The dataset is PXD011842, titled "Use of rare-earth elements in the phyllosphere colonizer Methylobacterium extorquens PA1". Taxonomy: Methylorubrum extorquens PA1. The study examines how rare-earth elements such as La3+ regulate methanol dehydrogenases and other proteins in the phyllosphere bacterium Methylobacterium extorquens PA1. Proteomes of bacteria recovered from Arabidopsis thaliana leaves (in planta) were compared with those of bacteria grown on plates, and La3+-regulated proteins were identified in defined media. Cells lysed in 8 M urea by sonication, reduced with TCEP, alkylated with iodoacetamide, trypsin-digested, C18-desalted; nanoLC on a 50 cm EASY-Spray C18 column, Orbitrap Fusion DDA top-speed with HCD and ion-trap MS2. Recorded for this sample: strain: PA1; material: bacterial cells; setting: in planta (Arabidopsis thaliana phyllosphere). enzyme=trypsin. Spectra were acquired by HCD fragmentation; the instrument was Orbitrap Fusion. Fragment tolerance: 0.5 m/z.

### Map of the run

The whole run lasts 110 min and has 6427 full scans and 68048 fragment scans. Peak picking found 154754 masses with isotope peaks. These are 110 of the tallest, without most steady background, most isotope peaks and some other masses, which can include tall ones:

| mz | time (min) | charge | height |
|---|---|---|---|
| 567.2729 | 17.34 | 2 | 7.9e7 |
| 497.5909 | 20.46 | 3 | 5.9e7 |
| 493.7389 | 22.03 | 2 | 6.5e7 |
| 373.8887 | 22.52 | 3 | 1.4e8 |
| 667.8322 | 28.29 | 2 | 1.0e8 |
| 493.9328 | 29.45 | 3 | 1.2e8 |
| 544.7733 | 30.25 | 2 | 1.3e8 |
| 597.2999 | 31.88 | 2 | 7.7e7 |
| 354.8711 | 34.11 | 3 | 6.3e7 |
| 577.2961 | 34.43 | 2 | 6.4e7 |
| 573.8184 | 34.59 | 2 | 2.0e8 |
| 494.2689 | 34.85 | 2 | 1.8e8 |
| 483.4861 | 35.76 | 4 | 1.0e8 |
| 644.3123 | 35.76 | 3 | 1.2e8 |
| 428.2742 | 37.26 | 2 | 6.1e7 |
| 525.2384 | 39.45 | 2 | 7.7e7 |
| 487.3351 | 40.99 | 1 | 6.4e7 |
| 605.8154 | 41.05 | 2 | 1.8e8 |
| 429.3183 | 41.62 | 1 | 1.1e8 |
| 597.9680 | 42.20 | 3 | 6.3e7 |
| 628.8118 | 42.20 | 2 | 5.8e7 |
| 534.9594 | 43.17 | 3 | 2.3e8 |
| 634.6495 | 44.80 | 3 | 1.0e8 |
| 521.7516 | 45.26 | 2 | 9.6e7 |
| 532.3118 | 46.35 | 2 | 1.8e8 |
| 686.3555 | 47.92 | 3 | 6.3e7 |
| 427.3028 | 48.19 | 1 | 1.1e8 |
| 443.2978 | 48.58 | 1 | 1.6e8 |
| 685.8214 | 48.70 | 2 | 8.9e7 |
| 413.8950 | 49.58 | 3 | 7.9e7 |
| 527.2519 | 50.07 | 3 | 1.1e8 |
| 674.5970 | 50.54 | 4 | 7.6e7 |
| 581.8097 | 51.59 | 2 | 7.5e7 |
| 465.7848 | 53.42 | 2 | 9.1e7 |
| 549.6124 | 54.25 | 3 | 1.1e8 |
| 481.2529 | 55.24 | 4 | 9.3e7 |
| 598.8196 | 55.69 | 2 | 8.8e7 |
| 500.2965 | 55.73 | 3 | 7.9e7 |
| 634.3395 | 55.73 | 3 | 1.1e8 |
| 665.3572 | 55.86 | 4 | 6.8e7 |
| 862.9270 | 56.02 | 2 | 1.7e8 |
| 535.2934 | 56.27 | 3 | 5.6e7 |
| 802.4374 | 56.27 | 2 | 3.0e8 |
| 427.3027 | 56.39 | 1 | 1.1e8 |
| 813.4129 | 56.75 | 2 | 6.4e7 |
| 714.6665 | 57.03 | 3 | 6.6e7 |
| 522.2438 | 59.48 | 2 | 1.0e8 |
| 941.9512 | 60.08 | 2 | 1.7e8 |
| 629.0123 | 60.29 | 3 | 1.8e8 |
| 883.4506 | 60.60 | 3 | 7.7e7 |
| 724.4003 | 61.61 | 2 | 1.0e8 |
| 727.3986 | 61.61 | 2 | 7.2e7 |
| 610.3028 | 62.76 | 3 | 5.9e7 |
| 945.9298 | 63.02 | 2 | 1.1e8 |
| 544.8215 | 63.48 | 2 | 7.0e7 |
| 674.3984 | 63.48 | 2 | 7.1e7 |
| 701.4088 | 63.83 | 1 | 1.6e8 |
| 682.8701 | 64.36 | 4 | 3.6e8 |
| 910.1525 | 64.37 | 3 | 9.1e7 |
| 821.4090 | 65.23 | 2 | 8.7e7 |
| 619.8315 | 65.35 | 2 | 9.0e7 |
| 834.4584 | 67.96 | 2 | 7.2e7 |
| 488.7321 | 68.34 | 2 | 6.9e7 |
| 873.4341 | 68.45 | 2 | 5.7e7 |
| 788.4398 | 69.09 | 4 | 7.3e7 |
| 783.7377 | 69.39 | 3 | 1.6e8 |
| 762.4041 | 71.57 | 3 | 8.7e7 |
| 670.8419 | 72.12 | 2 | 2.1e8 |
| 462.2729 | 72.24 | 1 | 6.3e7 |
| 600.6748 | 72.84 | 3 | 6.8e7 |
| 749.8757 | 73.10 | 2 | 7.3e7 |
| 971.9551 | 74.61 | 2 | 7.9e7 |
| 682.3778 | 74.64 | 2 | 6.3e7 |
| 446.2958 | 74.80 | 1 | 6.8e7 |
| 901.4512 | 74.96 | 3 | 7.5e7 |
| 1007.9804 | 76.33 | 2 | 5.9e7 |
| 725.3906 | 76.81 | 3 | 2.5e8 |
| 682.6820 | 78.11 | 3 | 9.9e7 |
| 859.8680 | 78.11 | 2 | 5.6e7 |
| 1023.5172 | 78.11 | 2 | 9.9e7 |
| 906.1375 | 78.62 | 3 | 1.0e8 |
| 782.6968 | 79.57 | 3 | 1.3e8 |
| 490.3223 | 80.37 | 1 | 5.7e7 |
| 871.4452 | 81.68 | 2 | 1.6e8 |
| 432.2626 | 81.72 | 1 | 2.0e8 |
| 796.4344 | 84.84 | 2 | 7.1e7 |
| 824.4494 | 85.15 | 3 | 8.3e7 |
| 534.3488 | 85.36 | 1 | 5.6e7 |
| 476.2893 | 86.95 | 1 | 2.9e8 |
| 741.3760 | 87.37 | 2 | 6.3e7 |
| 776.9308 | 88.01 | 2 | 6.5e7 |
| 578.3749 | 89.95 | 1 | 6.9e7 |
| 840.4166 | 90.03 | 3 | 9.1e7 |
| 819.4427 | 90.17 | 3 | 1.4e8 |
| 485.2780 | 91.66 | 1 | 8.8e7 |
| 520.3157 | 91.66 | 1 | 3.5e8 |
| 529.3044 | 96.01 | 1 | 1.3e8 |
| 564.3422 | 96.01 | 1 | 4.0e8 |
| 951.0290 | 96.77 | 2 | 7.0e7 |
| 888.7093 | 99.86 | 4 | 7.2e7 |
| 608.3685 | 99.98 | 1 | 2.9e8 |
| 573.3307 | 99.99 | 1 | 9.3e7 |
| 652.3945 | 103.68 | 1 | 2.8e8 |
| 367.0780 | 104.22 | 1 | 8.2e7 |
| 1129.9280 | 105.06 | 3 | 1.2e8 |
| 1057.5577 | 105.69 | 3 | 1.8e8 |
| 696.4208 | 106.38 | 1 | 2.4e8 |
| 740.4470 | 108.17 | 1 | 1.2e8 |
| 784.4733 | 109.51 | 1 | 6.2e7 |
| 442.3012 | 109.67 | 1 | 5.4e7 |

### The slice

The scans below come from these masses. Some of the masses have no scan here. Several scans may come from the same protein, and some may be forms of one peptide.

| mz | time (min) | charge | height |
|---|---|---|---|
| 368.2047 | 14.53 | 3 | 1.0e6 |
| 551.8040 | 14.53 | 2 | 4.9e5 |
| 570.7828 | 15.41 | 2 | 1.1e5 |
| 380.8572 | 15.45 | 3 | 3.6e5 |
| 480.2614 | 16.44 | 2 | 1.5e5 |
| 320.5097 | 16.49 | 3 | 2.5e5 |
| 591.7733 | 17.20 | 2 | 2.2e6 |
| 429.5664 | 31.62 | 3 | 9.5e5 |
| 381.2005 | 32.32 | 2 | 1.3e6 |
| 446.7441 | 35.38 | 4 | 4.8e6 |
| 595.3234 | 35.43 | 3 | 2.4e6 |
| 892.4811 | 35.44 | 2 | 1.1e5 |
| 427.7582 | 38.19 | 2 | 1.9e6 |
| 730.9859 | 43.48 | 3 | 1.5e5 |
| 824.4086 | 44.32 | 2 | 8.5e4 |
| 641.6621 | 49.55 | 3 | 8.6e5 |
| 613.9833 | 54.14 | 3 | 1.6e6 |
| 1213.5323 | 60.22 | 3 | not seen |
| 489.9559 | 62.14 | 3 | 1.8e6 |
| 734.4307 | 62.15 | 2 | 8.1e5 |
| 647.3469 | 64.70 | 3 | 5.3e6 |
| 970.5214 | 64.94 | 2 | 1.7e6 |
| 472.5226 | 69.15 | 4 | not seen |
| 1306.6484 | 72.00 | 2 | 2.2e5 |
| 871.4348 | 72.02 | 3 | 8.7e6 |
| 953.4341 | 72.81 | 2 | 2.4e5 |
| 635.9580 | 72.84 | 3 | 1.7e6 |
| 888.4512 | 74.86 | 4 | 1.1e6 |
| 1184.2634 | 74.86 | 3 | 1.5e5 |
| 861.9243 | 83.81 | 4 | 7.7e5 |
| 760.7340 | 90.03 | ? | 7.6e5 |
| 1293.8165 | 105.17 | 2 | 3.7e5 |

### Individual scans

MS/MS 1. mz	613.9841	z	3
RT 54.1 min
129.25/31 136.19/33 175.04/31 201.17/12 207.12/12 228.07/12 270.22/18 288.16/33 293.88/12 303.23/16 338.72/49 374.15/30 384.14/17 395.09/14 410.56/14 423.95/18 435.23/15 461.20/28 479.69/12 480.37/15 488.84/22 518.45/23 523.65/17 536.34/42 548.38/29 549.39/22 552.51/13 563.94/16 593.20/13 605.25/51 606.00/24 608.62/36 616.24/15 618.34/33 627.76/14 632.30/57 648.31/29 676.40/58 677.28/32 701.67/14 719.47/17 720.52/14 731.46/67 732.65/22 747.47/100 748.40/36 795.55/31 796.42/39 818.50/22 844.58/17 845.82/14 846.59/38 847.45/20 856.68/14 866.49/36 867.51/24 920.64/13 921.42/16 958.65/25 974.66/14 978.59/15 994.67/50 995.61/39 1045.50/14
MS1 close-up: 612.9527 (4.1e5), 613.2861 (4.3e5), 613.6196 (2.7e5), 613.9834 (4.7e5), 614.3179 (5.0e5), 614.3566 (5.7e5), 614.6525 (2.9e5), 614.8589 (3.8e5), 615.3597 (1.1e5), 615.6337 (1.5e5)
Ion assignments: y1 +R 175.04 | y2 +I 288.16 | y4 +TE 518.45 | y5 +N 632.30 | y6 +Y 795.55 | y7 +A 866.49 | y8 +Q 994.67 | b3 +RDY 435.23 | b4 +I 548.38 | b5 +Q 676.40 | b5^2 338.72 | b6 +A 747.47 | b7 +V 846.59 | b7^2 423.95 | b8 +Q 974.66 | b9 +A 1045.50 | b9^2 523.65 | b10^2 +Y 605.25 | y2-H2O 270.22 | a1 129.25 | a6 719.47 | imm. Y 136.19 | b5 isotope 677.28 | b6 isotope 748.40 | b7 isotope 847.45 | y7 isotope 867.51 | y8 isotope 995.61
Leading candidate: RDYIQAVQAYNTEIR
Certainty: firm

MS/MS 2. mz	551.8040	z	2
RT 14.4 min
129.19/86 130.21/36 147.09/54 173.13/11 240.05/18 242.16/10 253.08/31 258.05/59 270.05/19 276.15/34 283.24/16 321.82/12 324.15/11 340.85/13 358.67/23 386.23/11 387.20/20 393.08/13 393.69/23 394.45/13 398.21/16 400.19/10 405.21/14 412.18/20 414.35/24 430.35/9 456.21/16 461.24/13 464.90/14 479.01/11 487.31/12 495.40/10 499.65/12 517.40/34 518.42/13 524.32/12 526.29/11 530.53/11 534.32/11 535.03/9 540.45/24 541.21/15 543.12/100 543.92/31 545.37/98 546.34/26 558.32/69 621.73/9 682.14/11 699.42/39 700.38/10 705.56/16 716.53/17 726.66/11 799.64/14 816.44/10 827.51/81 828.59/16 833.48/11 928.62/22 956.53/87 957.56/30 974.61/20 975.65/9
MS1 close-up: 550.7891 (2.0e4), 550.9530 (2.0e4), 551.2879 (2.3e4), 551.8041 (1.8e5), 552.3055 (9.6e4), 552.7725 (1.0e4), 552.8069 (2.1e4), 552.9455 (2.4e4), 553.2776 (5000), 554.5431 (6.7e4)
Ion assignments: y1 +K 147.09 | y2 +E 276.15 | y4 +GQ 461.24 | y5 +P 558.32 | y7 +QF 833.48 | y8^2 +R 495.40 | b3 +IRQ 398.21 | b4 +F 545.37 | b6 +PG 699.42 | b7 +Q 827.51 | b8 +E 956.53 | y1-H2O 129.19 | y3-H2O 386.23 | y3-NH3 387.20 | y7-NH3 816.44 | a2 242.16 | precursor-H2O^2 543.12 | b4 isotope 546.34 | b6 isotope 700.38 | b7 isotope 828.59 | b8 isotope 957.56
Leading candidate: IRQFPGQEK
Certainty: firm

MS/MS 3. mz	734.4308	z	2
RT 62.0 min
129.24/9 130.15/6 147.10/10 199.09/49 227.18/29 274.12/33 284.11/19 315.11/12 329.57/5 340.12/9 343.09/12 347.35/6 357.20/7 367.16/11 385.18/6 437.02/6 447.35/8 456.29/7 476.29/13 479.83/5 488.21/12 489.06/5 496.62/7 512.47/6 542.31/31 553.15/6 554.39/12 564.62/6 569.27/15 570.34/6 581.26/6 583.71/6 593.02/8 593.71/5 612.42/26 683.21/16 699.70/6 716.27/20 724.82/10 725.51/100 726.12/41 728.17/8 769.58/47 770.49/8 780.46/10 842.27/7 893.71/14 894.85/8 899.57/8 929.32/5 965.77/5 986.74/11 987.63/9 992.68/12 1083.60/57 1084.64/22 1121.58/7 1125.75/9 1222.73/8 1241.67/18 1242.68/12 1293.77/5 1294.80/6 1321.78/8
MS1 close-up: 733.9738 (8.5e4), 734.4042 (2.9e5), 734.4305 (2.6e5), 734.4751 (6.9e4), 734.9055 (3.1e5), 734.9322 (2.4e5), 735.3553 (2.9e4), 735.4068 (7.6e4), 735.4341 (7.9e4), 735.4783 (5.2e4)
Ion assignments: y1 +K 147.10 | y3 +TV 347.35 | y4 +E 476.29 | y8 899.57 | y10 +LI 1125.75 | b3 +RAD 343.09 | b4 +L 456.29 | b5 +I 569.27 | b7 +PN 780.46 | b8 +L 893.71 | b8^2 447.35 | b9 +V 992.68 | b10 +E 1121.58 | b12 +TV 1321.78 | y10-H2O^2 554.39 | y12-NH3 1294.80 | a3 315.11 | a1 or y1-H2O 129.24 | precursor-H2O^2 725.51 | b5 isotope 570.34 | b8 isotope 894.85
Leading candidate: RADLIPNLVETVK
Certainty: firm

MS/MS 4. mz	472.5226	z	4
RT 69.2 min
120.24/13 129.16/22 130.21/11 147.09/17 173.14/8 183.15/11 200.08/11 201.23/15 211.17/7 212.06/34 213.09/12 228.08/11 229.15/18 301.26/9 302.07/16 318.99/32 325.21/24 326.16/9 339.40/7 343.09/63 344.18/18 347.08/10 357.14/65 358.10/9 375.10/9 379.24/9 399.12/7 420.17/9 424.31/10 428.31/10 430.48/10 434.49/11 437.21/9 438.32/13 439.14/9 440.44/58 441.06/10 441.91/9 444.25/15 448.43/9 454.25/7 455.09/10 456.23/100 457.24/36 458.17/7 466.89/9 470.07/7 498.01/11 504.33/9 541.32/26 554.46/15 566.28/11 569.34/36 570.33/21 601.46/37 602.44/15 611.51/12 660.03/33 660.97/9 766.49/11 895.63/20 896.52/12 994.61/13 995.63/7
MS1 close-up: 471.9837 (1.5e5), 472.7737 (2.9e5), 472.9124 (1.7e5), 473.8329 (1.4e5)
Relative to scan 3, this peptide measures about 419.21 Da heavier. Shared peaks include scan 3's b3, b4, b5 and y1. Shifted by that mass: scan 3's y3 to 766.49 (y7 here).
Ion assignments: y1 +K 147.09 | y5 566.28 | y7 +TV 766.49 | y8^2 +E 448.43 | y9 +V 994.61 | y9^2 498.01 | y10^2 +L 554.46 | y11^2 +N 611.51 | y12^2 +P 660.03 | y12^3 440.44 | b2 +RA 228.08 | b3 +D 343.09 | b4 +L 456.23 | b5 +I 569.34 | y4-H2O 420.17 | b2-NH3 211.17 | a5 541.32 | a1 or y1-H2O 129.16 | y2-H2O or a2 200.08 | b4 isotope 457.24 | y9 isotope 995.63
Leading candidate: RADLIPNLVETVKGYAK
Certainty: firm

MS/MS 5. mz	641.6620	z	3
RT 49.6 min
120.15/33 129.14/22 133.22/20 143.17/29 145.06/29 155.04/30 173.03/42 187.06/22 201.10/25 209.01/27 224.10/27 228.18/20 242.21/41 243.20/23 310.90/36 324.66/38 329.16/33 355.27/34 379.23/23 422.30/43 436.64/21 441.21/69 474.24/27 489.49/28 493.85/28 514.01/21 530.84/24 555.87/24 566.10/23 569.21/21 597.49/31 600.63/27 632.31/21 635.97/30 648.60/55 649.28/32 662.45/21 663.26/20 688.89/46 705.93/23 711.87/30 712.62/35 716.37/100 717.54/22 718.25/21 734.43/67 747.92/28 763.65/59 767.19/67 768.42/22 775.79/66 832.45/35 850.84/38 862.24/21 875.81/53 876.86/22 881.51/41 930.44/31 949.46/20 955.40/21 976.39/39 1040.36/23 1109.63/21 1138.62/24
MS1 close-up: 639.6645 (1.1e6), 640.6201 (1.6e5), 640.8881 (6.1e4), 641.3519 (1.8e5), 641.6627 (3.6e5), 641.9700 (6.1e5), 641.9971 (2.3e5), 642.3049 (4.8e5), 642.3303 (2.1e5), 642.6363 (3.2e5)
Ion assignments: y3 +KFK 422.30 | y5 +PE 648.60 | y6 +D 763.65 | y7 +S 850.84 | y8 +V 949.46 | y12^2 662.45 | y13^2 +V 711.87 | y15^2 +IQ 832.45 | b6 600.63 | precursor-H2O^3 635.97 | imm. F 120.15
Leading candidate: ATSIQVDASTVSDPEKFK
Certainty: firm

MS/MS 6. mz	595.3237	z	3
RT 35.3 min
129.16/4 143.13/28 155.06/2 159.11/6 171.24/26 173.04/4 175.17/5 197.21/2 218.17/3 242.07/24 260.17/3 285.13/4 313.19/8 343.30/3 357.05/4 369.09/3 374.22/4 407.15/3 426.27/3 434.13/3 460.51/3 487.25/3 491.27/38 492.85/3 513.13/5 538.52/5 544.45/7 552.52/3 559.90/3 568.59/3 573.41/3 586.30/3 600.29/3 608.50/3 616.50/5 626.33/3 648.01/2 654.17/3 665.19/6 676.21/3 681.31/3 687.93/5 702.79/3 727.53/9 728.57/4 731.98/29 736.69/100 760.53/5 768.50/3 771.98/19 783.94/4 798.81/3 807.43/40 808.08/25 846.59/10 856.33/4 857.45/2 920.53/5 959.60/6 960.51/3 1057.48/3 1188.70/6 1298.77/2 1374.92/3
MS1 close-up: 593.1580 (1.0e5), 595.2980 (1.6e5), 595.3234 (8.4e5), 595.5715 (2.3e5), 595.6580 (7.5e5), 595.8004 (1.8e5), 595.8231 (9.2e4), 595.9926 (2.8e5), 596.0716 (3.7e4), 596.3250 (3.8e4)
Ion assignments: y1 +R 175.17 | y3 +AK 374.22 | y4 +L 487.25 | y5 +E 616.50 | y7 +DD 846.59 | y8 +I 959.60 | y9^2 +K 544.45 | y10 +T 1188.70 | y12 +GE 1374.92 | y12^2 687.93 | y13^2 +P 736.69 | y13^3 491.27 | y14^2 +A 771.98 | y15^2 +A 807.43 | b2 +AV 171.24 | b3 +A 242.07 | b4 +A 313.19 | y13-H2O^2 727.53 | a2 143.13 | y8 isotope 960.51
Leading candidate: AVAAPGETKIDDELAKR
Certainty: firm

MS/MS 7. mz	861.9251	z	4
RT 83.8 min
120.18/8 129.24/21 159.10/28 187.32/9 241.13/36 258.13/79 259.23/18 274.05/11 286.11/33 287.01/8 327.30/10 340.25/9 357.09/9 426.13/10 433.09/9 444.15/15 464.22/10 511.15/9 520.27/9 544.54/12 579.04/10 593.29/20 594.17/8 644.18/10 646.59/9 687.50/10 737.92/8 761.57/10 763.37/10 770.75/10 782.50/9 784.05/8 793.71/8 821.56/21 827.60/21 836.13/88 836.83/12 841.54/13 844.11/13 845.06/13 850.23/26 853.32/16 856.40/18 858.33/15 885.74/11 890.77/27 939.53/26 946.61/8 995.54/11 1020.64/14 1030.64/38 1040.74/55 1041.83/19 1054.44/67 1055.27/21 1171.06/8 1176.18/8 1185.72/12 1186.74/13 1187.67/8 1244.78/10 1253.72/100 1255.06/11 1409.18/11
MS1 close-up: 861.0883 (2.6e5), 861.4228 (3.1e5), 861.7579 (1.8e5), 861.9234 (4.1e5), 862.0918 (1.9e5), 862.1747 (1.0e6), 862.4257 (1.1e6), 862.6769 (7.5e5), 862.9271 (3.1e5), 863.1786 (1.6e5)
Ion assignments: y11 1185.72 | y11^2 593.29 | y13^2 +ST 687.50 | y14^2 +T 737.92 | y19^2 1040.74 | y23^3 836.13 | y27^3 1030.64 | b2 +WV 286.11 | b3 +A 357.09 | b4 +S 444.15 | b4-H2O 426.13 | a2 258.13 | imm. F 120.18 | imm. W 159.10
Leading candidate: WVASWFYPEAKPMETFTSTPGAERAPNVKF
Certainty: good

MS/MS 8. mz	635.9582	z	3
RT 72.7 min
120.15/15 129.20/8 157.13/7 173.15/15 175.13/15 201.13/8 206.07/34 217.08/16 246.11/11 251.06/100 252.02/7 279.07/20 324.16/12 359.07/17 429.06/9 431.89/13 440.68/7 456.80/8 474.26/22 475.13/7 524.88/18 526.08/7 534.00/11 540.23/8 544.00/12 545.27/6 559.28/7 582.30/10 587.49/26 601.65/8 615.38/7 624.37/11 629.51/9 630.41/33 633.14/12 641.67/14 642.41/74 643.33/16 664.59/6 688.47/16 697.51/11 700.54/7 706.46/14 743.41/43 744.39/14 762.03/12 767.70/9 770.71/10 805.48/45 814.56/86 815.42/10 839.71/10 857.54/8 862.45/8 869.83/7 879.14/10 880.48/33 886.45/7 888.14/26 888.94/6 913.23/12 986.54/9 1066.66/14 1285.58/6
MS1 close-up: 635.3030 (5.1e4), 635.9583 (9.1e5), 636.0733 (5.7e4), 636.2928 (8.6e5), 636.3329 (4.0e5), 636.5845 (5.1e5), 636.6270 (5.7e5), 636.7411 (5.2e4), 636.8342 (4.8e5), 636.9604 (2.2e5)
Ion assignments: y1 +R 175.13 | y2 +A 246.11 | y4 +WL 545.27 | y5 +P 642.41 | y6 +T 743.41 | y7 +H 880.48 | y7^2 440.68 | y8 +W 1066.66 | y8^2 534.00 | y10^2 +TD 641.67 | y11^2 +E 706.46 | y12^2 +E 770.71 | y13^2 +S 814.56 | y14^2 +F 888.14 | b2 +MF 279.07 | y1-H2O 157.13 | y7-H2O 862.45 | y7-H2O^2 431.89 | y8-H2O^2 524.88 | y11-H2O^2 697.51 | y12-H2O^2 762.03 | y13-H2O^2 805.48 | y14-H2O^2 879.14 | b14-H2O^2 857.54 | a2 251.06 | b9^2 or y9-H2O^2 582.30 | y5-H2O or b5 624.37 | imm. F 120.15 | y5 isotope 643.33 | y6 isotope 744.39
Leading candidate: MFSEETDWHTPWLAR
Certainty: firm

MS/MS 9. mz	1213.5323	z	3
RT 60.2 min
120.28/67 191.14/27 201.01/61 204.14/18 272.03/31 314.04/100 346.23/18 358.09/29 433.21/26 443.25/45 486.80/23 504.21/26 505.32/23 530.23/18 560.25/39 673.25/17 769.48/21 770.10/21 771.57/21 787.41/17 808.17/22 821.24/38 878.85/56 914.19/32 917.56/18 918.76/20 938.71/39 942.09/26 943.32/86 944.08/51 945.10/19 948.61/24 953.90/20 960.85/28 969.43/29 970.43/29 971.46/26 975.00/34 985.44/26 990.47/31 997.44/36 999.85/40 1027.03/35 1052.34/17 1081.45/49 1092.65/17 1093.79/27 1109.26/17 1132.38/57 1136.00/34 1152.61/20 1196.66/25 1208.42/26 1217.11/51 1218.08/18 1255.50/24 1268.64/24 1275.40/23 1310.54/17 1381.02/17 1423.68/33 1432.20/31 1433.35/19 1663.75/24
Ion assignments: y4 346.23 | y12^2 560.25 | y19^2 953.90 | y23^2 1081.45 | y24^2 +T 1132.38 | y26^2 +AV 1217.11 | y28^2 +AD 1310.54 | y30^2 +DE 1432.20 | y34^3 1109.26 | b2 +EA 201.01 | b3 +L 314.04 | b23^2 1152.61 | a4 433.21 | a5 504.21 | y10 or b19^2 917.56 | imm. F 120.28
Leading candidate: EALFAEDDEADAVTGGAATDEKPSESN[+0.9840]NEAAADKAAG
Certainty: tentative
Competing matches: EALFAEDDEADAVTGGAATDEKPSESNN[+0.9840]EAAADKAAG [speculative]

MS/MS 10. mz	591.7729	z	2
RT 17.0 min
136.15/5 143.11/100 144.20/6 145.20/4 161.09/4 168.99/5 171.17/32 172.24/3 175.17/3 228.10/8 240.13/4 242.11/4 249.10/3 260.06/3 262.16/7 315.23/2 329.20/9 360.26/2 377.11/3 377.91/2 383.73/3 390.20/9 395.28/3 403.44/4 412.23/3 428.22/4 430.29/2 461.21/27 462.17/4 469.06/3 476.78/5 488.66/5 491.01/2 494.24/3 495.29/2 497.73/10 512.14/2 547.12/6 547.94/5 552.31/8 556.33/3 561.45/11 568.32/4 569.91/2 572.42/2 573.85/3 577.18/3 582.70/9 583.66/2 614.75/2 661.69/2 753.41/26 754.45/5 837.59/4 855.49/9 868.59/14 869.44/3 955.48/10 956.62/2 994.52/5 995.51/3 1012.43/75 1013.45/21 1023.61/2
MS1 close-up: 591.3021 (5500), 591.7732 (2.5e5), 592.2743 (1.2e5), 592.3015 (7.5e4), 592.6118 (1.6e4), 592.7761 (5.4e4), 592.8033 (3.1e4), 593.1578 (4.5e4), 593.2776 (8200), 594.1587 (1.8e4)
Ion assignments: y1 +R 175.17 | y2 +S 262.16 | y3 +Q 390.20 | y4 +A 461.21 | y6 +YE 753.41 | y8 +SD 955.48 | y9 +G 1012.43 | b2 +AV 171.17 | b3 +G 228.10 | b4 +S 315.23 | b5 +D 430.29 | y9-H2O 994.52 | y9-H2O^2 497.73 | b5-H2O 412.23 | a2 143.11 | precursor-H2O^2 582.70 | imm. Y 136.15 | y4 isotope 462.17 | y6 isotope 754.45 | y8 isotope 956.62 | y9 isotope 1013.45
Leading candidate: AVGSDYEAQSR
Certainty: firm

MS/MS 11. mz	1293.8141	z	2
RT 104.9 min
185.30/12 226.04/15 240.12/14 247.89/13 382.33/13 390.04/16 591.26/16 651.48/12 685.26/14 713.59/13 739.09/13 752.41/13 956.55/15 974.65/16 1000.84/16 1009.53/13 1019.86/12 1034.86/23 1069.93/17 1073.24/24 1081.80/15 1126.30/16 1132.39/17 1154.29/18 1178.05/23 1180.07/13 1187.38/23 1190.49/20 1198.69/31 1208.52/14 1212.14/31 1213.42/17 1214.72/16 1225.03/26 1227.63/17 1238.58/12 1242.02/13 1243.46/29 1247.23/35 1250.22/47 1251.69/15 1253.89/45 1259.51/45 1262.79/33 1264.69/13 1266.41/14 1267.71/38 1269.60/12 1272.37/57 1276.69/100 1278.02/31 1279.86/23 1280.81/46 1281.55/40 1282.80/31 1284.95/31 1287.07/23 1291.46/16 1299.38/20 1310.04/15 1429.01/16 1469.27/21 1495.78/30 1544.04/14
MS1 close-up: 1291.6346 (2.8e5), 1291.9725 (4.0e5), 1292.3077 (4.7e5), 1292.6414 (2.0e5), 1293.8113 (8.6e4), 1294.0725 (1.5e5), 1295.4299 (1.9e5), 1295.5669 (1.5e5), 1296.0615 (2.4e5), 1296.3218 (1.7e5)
Ion assignments: no ion series assigned
Leading candidate: no reliable match

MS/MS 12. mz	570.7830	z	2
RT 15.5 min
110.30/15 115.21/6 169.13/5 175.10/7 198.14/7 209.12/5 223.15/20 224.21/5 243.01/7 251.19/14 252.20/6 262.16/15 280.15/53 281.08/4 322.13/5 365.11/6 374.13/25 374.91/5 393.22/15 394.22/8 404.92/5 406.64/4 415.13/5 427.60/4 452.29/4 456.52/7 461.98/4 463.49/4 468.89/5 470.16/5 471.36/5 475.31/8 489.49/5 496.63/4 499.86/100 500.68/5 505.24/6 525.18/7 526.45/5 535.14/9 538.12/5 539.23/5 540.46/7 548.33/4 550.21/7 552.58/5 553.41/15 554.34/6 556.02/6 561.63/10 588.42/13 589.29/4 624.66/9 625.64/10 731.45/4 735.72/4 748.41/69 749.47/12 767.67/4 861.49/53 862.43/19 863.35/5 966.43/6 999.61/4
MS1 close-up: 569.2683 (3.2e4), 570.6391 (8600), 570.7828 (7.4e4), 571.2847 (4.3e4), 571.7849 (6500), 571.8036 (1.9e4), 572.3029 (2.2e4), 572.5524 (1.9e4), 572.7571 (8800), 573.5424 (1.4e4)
Ion assignments: y1 +R 175.10 | y3 +AQ 374.13 | y5 +VD 588.42 | y6 +C[+57.0215] 748.41 | y7 +L 861.49 | y8^2 +H 499.86 | b3 +AAH 280.15 | b4 +L 393.22 | b5 +C[+57.0215] 553.41 | b9 966.43 | y6-NH3 731.45 | b3-H2O 262.16 | a2 115.21 | b5-H2O or y9^2 535.14 | precursor-H2O^2 561.63 | imm. H 110.30 | b5 isotope 554.34 | y5 isotope 589.29 | y6 isotope 749.47 | y7 isotope 862.43
Leading candidate: AAHLC[+57.0215]VDAQR
Certainty: firm

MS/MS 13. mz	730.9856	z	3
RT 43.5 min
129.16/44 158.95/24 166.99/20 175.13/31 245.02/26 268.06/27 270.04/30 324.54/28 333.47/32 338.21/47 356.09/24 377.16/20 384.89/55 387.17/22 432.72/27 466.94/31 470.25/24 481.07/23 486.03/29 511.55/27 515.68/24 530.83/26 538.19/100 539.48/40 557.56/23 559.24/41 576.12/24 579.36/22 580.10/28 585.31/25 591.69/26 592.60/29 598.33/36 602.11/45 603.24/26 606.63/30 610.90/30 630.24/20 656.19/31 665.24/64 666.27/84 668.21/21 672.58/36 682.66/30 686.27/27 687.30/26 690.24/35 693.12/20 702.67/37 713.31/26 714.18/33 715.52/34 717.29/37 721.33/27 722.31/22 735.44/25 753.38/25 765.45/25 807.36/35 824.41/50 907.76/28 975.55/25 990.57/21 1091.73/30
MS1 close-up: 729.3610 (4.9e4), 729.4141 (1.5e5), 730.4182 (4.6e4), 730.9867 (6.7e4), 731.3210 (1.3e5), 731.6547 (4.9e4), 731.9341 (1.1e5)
Ion assignments: y1 +R 175.13 | y2 +Y 338.21 | y3 +E 466.94 | y4 +A 538.19 | y5 +Q 666.27 | y6 +S 753.38 | y6^2 377.16 | y7 +A 824.41 | y10^2 +TEE 592.60 | b6 721.33 | b11-H2O^2 610.90
Leading candidate: [+43.0058]-GKTFEDEGTTEEASQAEYR
Certainty: speculative
Competing matches: GK[+43.0058]TFEDEGTTEEASQAEYR [speculative]

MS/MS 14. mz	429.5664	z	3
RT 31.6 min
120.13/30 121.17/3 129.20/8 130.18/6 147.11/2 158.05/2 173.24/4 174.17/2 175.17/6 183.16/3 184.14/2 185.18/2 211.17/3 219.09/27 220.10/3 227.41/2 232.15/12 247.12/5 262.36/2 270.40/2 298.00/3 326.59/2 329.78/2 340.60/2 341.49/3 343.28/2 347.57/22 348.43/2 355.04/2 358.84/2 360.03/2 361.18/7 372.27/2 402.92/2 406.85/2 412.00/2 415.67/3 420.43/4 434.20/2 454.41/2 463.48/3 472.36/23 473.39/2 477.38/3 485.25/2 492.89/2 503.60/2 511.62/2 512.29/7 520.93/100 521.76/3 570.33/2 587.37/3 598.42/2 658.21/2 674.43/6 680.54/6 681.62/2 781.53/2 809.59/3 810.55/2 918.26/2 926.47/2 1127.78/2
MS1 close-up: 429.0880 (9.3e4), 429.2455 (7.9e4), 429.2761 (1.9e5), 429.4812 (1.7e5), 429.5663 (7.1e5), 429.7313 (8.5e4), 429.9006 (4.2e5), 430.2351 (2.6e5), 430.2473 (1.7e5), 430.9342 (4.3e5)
Ion assignments: y1 +R 175.17 | y2 +G 232.15 | y3 +E 361.18 | y5 +PE 587.37 | y6 +S 674.43 | y7^2 +R 415.67 | y8^2 +L 472.36 | y9^2 +P 520.93 | y9^3 347.57 | b2 +FV 247.12 | y7-H2O^2 406.85 | a2 219.09 | imm. F 120.13
Leading candidate: FVPLRSPEEGR
Certainty: firm

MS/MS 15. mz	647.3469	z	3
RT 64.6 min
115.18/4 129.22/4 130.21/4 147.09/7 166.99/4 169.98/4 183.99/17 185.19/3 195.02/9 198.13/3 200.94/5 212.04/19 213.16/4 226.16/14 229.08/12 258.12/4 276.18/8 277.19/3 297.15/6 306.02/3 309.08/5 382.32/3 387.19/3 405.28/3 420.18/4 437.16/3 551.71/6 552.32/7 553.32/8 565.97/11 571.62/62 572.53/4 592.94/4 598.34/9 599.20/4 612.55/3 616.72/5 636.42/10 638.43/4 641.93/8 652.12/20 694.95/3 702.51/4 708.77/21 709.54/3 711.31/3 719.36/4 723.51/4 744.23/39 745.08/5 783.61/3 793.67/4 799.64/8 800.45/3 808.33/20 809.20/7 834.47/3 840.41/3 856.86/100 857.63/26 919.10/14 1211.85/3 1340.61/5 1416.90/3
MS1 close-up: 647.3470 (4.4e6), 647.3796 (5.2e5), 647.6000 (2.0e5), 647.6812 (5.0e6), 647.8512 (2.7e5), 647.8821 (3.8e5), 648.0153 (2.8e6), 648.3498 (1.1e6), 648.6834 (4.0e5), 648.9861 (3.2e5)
Ion assignments: y1 +K 147.09 | y2 +E 276.18 | y3 +E 405.28 | y4 +F 552.32 | y11^2 652.12 | y12^2 +L 708.77 | y13^2 +A 744.23 | y14^2 +Q 808.33 | y15^2 +P 856.86 | y15^3 571.62 | b2 +NN 229.08 | b13^2 694.95 | y2-H2O 258.12 | y3-H2O 387.19 | b2-NH3 212.04 | b3-NH3 309.08 | b4-NH3 437.16
Leading candidate: NNPQALAELRAPLFEEK
Certainty: firm

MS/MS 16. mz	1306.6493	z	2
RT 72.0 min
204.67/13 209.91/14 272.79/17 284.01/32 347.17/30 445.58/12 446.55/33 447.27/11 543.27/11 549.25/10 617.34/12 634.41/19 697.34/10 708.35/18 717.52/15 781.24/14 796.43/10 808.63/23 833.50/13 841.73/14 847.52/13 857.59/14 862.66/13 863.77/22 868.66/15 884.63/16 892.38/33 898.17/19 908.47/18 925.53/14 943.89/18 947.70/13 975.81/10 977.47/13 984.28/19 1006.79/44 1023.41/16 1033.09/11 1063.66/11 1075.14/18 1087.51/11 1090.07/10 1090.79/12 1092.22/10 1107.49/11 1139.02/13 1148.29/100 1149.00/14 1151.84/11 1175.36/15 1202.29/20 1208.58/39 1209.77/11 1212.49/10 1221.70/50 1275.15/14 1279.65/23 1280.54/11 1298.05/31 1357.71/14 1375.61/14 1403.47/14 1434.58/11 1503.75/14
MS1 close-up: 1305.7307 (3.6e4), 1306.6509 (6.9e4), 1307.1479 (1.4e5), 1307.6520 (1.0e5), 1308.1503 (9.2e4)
Ion assignments: y3 +TVK 347.17 | y6 +FDV 708.35 | y8 +AE 908.47 | y9 +D 1023.41 | y11 +GK 1208.58 | y12 +A 1279.65 | y18^2 1006.79 | y21^2 +PAD 1148.29 | y22^2 +F 1221.70 | b8 892.38 | y5-H2O 543.27 | y14-NH3 1503.75 | y11 isotope 1209.77 | y12 isotope 1280.54
Leading candidate: VAFPADYQAEQLAGKDAEFDVTVK
Certainty: firm

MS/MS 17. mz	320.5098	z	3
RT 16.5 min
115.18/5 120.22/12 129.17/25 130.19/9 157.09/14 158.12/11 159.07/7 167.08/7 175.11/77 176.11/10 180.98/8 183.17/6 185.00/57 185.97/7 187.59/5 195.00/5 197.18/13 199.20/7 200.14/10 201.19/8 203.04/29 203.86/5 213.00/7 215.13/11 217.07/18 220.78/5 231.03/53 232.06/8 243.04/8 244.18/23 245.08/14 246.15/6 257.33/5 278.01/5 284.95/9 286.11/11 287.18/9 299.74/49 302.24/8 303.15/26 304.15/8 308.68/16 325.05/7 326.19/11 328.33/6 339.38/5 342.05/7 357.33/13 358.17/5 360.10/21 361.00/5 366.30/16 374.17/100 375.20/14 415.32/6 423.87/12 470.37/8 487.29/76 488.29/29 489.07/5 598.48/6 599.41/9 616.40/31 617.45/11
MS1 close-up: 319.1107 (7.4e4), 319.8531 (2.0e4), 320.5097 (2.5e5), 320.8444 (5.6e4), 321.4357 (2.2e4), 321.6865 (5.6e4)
Compared with scan 6, this peptide measures about 824.44 Da lighter. Shared peaks include that scan's y1, y3, y4 and y5.
Ion assignments: y1 +R 175.11 | y2 +K 303.15 | y3 +A 374.17 | y4 +L 487.29 | y4^2 244.18 | y5 +E 616.40 | y5^2 308.68 | y6^2 +D 366.30 | y7^2 +D 423.87 | y1-H2O 157.09 | y2-NH3 286.11 | y3 isotope 375.20 | y4 isotope 488.29 | y5 isotope 617.45
Leading candidate: IDDELAKR
Certainty: firm

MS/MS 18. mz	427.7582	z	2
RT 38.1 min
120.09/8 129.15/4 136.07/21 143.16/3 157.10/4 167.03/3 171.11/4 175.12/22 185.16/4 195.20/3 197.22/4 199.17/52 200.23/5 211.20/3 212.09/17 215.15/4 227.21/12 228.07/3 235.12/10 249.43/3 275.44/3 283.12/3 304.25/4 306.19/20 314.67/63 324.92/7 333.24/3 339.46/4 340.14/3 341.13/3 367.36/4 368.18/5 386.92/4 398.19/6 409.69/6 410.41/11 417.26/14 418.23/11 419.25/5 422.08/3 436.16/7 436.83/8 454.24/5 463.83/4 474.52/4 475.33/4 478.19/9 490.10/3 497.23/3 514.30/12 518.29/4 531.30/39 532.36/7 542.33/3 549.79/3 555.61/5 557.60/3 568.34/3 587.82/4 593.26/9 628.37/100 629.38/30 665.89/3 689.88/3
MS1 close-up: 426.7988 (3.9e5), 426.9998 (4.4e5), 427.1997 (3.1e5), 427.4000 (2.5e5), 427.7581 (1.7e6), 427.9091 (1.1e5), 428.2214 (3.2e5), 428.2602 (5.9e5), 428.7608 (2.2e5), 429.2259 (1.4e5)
Ion assignments: y1 +R 175.12 | y2 +E 304.25 | y3 +I 417.26 | y4 +N 531.30 | y5 +P 628.37 | y5^2 314.67 | b2 +IL 227.21 | y1-H2O 157.10 | y4-NH3 514.30 | b3-H2O 306.19 | a2 199.17 | y4 isotope 532.36 | y5 isotope 629.38
Leading candidate: ILPNIER
Certainty: good

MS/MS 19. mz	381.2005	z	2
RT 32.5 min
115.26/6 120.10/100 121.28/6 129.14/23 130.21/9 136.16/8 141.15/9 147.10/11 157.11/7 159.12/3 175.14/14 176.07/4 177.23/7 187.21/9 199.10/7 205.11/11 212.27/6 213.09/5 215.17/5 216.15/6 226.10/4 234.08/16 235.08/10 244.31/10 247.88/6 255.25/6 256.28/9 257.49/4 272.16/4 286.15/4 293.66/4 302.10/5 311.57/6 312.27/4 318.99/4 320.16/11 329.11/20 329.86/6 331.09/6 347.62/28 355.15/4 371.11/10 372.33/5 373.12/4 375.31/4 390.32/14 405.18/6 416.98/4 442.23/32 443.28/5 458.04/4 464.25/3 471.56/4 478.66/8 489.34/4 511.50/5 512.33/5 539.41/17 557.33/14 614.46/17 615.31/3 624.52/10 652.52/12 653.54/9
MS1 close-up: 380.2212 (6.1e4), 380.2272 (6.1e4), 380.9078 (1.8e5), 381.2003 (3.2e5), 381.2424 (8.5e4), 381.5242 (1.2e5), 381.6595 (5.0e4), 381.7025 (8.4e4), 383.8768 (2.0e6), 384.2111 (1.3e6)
Ion assignments: y1 +R 175.14 | y2 +P 272.16 | y3 +G 329.11 | y4 +L 442.23 | y5 +D 557.33 | y6 +G 614.46 | b2 +FG 205.11 | b3 +D 320.16 | y1-H2O 157.11 | b3-H2O 302.10 | a4 405.18 | y4 isotope 443.28 | y6 isotope 615.31
Leading candidate: FGDLGPR
Certainty: firm

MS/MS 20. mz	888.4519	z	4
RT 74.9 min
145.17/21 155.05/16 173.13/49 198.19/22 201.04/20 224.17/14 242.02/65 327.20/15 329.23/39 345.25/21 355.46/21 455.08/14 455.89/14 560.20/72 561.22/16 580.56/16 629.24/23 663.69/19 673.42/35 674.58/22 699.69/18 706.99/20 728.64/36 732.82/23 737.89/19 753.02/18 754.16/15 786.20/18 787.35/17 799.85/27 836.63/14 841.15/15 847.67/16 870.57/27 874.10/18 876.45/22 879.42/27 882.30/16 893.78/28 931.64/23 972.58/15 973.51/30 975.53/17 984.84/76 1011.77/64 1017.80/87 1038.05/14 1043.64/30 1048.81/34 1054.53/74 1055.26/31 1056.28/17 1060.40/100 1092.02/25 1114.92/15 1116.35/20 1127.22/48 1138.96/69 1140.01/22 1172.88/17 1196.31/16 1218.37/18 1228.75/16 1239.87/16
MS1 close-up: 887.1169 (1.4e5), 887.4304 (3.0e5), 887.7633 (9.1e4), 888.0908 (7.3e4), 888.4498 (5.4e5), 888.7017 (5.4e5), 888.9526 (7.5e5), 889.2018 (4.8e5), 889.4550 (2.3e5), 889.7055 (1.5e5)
Ion assignments: y3 +LGR 345.25 | y6 +SGA 560.20 | y7 +L 673.42 | y10 +QNQ 1043.64 | y20^2 1138.96 | y21^2 +D 1196.31 | y22^2 +S 1239.87 | y24^3 +TV 893.78 | y27^3 +DAS 984.84 | y29^3 +QV 1060.40 | y31^3 +SI 1127.22 | b2 +AT 173.13 | y3-H2O 327.20 | b2-H2O 155.05 | a2 145.17 | y6 isotope 561.22
Leading candidate: ATSIQVDASTVSDPEKFKQFQEAQNQLSGALGR
Certainty: good

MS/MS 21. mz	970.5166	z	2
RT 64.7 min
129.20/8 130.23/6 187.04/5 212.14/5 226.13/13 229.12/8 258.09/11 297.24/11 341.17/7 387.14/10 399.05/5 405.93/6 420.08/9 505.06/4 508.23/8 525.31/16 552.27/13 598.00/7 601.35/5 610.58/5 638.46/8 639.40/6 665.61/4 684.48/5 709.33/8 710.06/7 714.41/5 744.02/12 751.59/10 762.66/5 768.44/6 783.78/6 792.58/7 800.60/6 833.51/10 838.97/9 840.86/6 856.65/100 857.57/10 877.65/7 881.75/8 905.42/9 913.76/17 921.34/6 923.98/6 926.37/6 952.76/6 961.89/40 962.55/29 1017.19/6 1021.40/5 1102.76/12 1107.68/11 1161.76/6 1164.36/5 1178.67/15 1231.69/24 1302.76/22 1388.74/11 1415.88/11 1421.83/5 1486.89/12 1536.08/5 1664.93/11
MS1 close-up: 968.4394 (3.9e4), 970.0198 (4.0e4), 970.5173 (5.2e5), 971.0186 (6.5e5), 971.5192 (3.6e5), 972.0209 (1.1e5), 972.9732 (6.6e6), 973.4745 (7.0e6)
Same neutral mass as scan 15, in a different charge state and at about the same time. The peaks in common include scan 15's b2, y4, y13^2 and y15^2.
Ion assignments: y4 552.27 | y6 +PL 762.66 | y7 +A 833.51 | y9 +LR 1102.76 | y10 +E 1231.69 | y11 +A 1302.76 | y12 +L 1415.88 | y13 +A 1486.89 | y13^2 744.02 | y15^2 +PQ 856.65 | y16^2 +N 913.76 | b2 +NN 229.12 | b5 +PQA 525.31 | b6 +L 638.46 | b7 +A 709.33 | b10 +ELR 1107.68 | b11 +A 1178.67 | b13 +PL 1388.74 | b14 +F 1536.08 | b14^2 768.44 | b15 +E 1664.93 | y1-H2O 129.20 | b2-NH3 212.14 | b5-NH3 508.23 | b11-NH3 1161.76 | precursor-H2O^2 961.89
Leading candidate: NNPQALAELRAPLFEEK
Certainty: firm

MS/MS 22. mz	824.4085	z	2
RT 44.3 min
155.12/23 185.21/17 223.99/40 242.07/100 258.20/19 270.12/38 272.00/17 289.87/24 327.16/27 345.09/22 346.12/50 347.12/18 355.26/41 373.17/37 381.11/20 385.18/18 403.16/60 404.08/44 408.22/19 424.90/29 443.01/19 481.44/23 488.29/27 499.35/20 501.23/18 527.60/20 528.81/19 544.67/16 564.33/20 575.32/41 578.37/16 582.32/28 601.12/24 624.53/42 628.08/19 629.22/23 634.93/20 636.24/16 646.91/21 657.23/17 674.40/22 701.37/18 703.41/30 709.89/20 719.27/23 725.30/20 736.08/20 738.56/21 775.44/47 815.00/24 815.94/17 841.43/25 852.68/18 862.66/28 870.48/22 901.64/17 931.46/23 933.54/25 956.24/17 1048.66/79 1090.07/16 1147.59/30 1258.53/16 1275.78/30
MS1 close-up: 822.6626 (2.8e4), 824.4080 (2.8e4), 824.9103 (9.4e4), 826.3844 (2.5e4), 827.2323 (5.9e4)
Relative to scan 5, the neutral mass is about 275.16 Da lighter. Shifted by that mass: scan 5's y6 to 488.29 (y4 here), y7 to 575.32 (y5 here), y8 to 674.40 (y6 here).
Ion assignments: y4 488.29 | y5 +S 575.32 | y6 +V 674.40 | y7 +T 775.44 | y8 +S 862.66 | y9 +A 933.54 | y10 +D 1048.66 | y11 +V 1147.59 | y12 +Q 1275.78 | y14^2 +SI 738.56 | b5 501.23 | y2-H2O 258.20 | b2-H2O 155.12 | b3-H2O 242.07 | b4-H2O 355.26 | b6-H2O 582.32 | y3 or b4 373.17 | b13-NH3 or y12-NH3 1258.53
Leading candidate: ATSIQVDASTVSDPEK
Certainty: firm

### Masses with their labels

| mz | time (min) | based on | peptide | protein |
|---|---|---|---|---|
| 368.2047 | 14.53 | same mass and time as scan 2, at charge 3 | IRQFPGQEK | tig |
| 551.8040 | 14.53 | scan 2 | IRQFPGQEK | tig |
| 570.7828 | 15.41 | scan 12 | AAHLC[+57.0215]VDAQR | Cysteine hydrolase (A0AAX3WM43) |
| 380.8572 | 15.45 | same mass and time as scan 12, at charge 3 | AAHLC[+57.0215]VDAQR | Cysteine hydrolase (A0AAX3WM43) |
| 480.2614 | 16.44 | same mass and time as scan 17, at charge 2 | IDDELAKR | tig |
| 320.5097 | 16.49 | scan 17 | IDDELAKR | tig |
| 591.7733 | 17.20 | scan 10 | AVGSDYEAQSR | tig |
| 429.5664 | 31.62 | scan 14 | FVPLRSPEEGR | Cysteine hydrolase (A0AAX3WM43) |
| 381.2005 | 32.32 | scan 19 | FGDLGPR | Cysteine hydrolase (A0AAX3WM43) |
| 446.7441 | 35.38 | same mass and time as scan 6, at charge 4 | AVAAPGETKIDDELAKR | tig |
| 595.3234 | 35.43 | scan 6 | AVAAPGETKIDDELAKR | tig |
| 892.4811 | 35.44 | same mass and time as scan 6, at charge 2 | AVAAPGETKIDDELAKR | tig |
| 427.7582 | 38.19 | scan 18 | ILPNIER | Cysteine hydrolase (A0AAX3WM43) |
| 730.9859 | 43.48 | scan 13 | [+43.0058]-GKTFEDEGTTEEASQAEYR (only a guess) | tig, if the peptide is right |
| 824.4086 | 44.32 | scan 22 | ATSIQVDASTVSDPEK | LemA family protein (A0A1S1P5F0) |
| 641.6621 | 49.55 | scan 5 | ATSIQVDASTVSDPEKFK | LemA family protein (A0A1S1P5F0) |
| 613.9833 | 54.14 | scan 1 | RDYIQAVQAYNTEIR | LemA family protein (A0A1S1P5F0) |
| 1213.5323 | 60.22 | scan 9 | EALFAEDDEADAVTGGAATDEKPSESN[+0.9840]NEAAADKAAG (only a guess) | tig, if the peptide is right |
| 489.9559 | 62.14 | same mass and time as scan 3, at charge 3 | RADLIPNLVETVK | LemA family protein (A0A1S1P5F0) |
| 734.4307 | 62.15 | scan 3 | RADLIPNLVETVK | LemA family protein (A0A1S1P5F0) |
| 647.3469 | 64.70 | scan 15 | NNPQALAELRAPLFEEK | tig |
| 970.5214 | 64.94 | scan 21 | NNPQALAELRAPLFEEK | tig |
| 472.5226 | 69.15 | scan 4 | RADLIPNLVETVKGYAK | LemA family protein (A0A1S1P5F0) |
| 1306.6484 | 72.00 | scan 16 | VAFPADYQAEQLAGKDAEFDVTVK | tig |
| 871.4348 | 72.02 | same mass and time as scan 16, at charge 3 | VAFPADYQAEQLAGKDAEFDVTVK | tig |
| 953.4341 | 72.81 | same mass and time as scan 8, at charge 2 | MFSEETDWHTPWLAR | Cysteine hydrolase (A0AAX3WM43) |
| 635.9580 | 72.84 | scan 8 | MFSEETDWHTPWLAR | Cysteine hydrolase (A0AAX3WM43) |
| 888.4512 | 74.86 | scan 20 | ATSIQVDASTVSDPEKFKQFQEAQNQLSGALGR | LemA family protein (A0A1S1P5F0) |
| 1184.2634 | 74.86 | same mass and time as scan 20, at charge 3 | ATSIQVDASTVSDPEKFKQFQEAQNQLSGALGR | LemA family protein (A0A1S1P5F0) |
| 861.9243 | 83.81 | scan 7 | WVASWFYPEAKPMETFTSTPGAERAPNVKF | LemA family protein (A0A1S1P5F0) |
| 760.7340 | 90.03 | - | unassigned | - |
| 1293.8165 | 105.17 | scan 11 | unassigned | - |

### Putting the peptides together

- Scans 1, 3, 4, 5, 7, 20 and 22: 7 peptides of LemA family protein (BK022_00730, A0A1S1P5F0, Methylorubrum extorquens). These scans cover residues 62-78, 94-126, 162-176 and 182-211 of its 211 residues.
- Scans 2, 6, 10, 15, 16, 17 and 21: 6 peptides of Trigger factor (tig, A9W5F4, Methylorubrum extorquens). These scans cover residues 227-267, 283-293, 391-399 and 407-423 of its 478 residues. Scans 9 and 13 may belong here too.
- Scans 8, 12, 14, 18 and 19: 5 peptides of Cysteine hydrolase (KEC54_07940, A0AAX3WM43, Methylorubrum extorquens). These scans cover residues 9-47 and 61-71 of its 203 residues.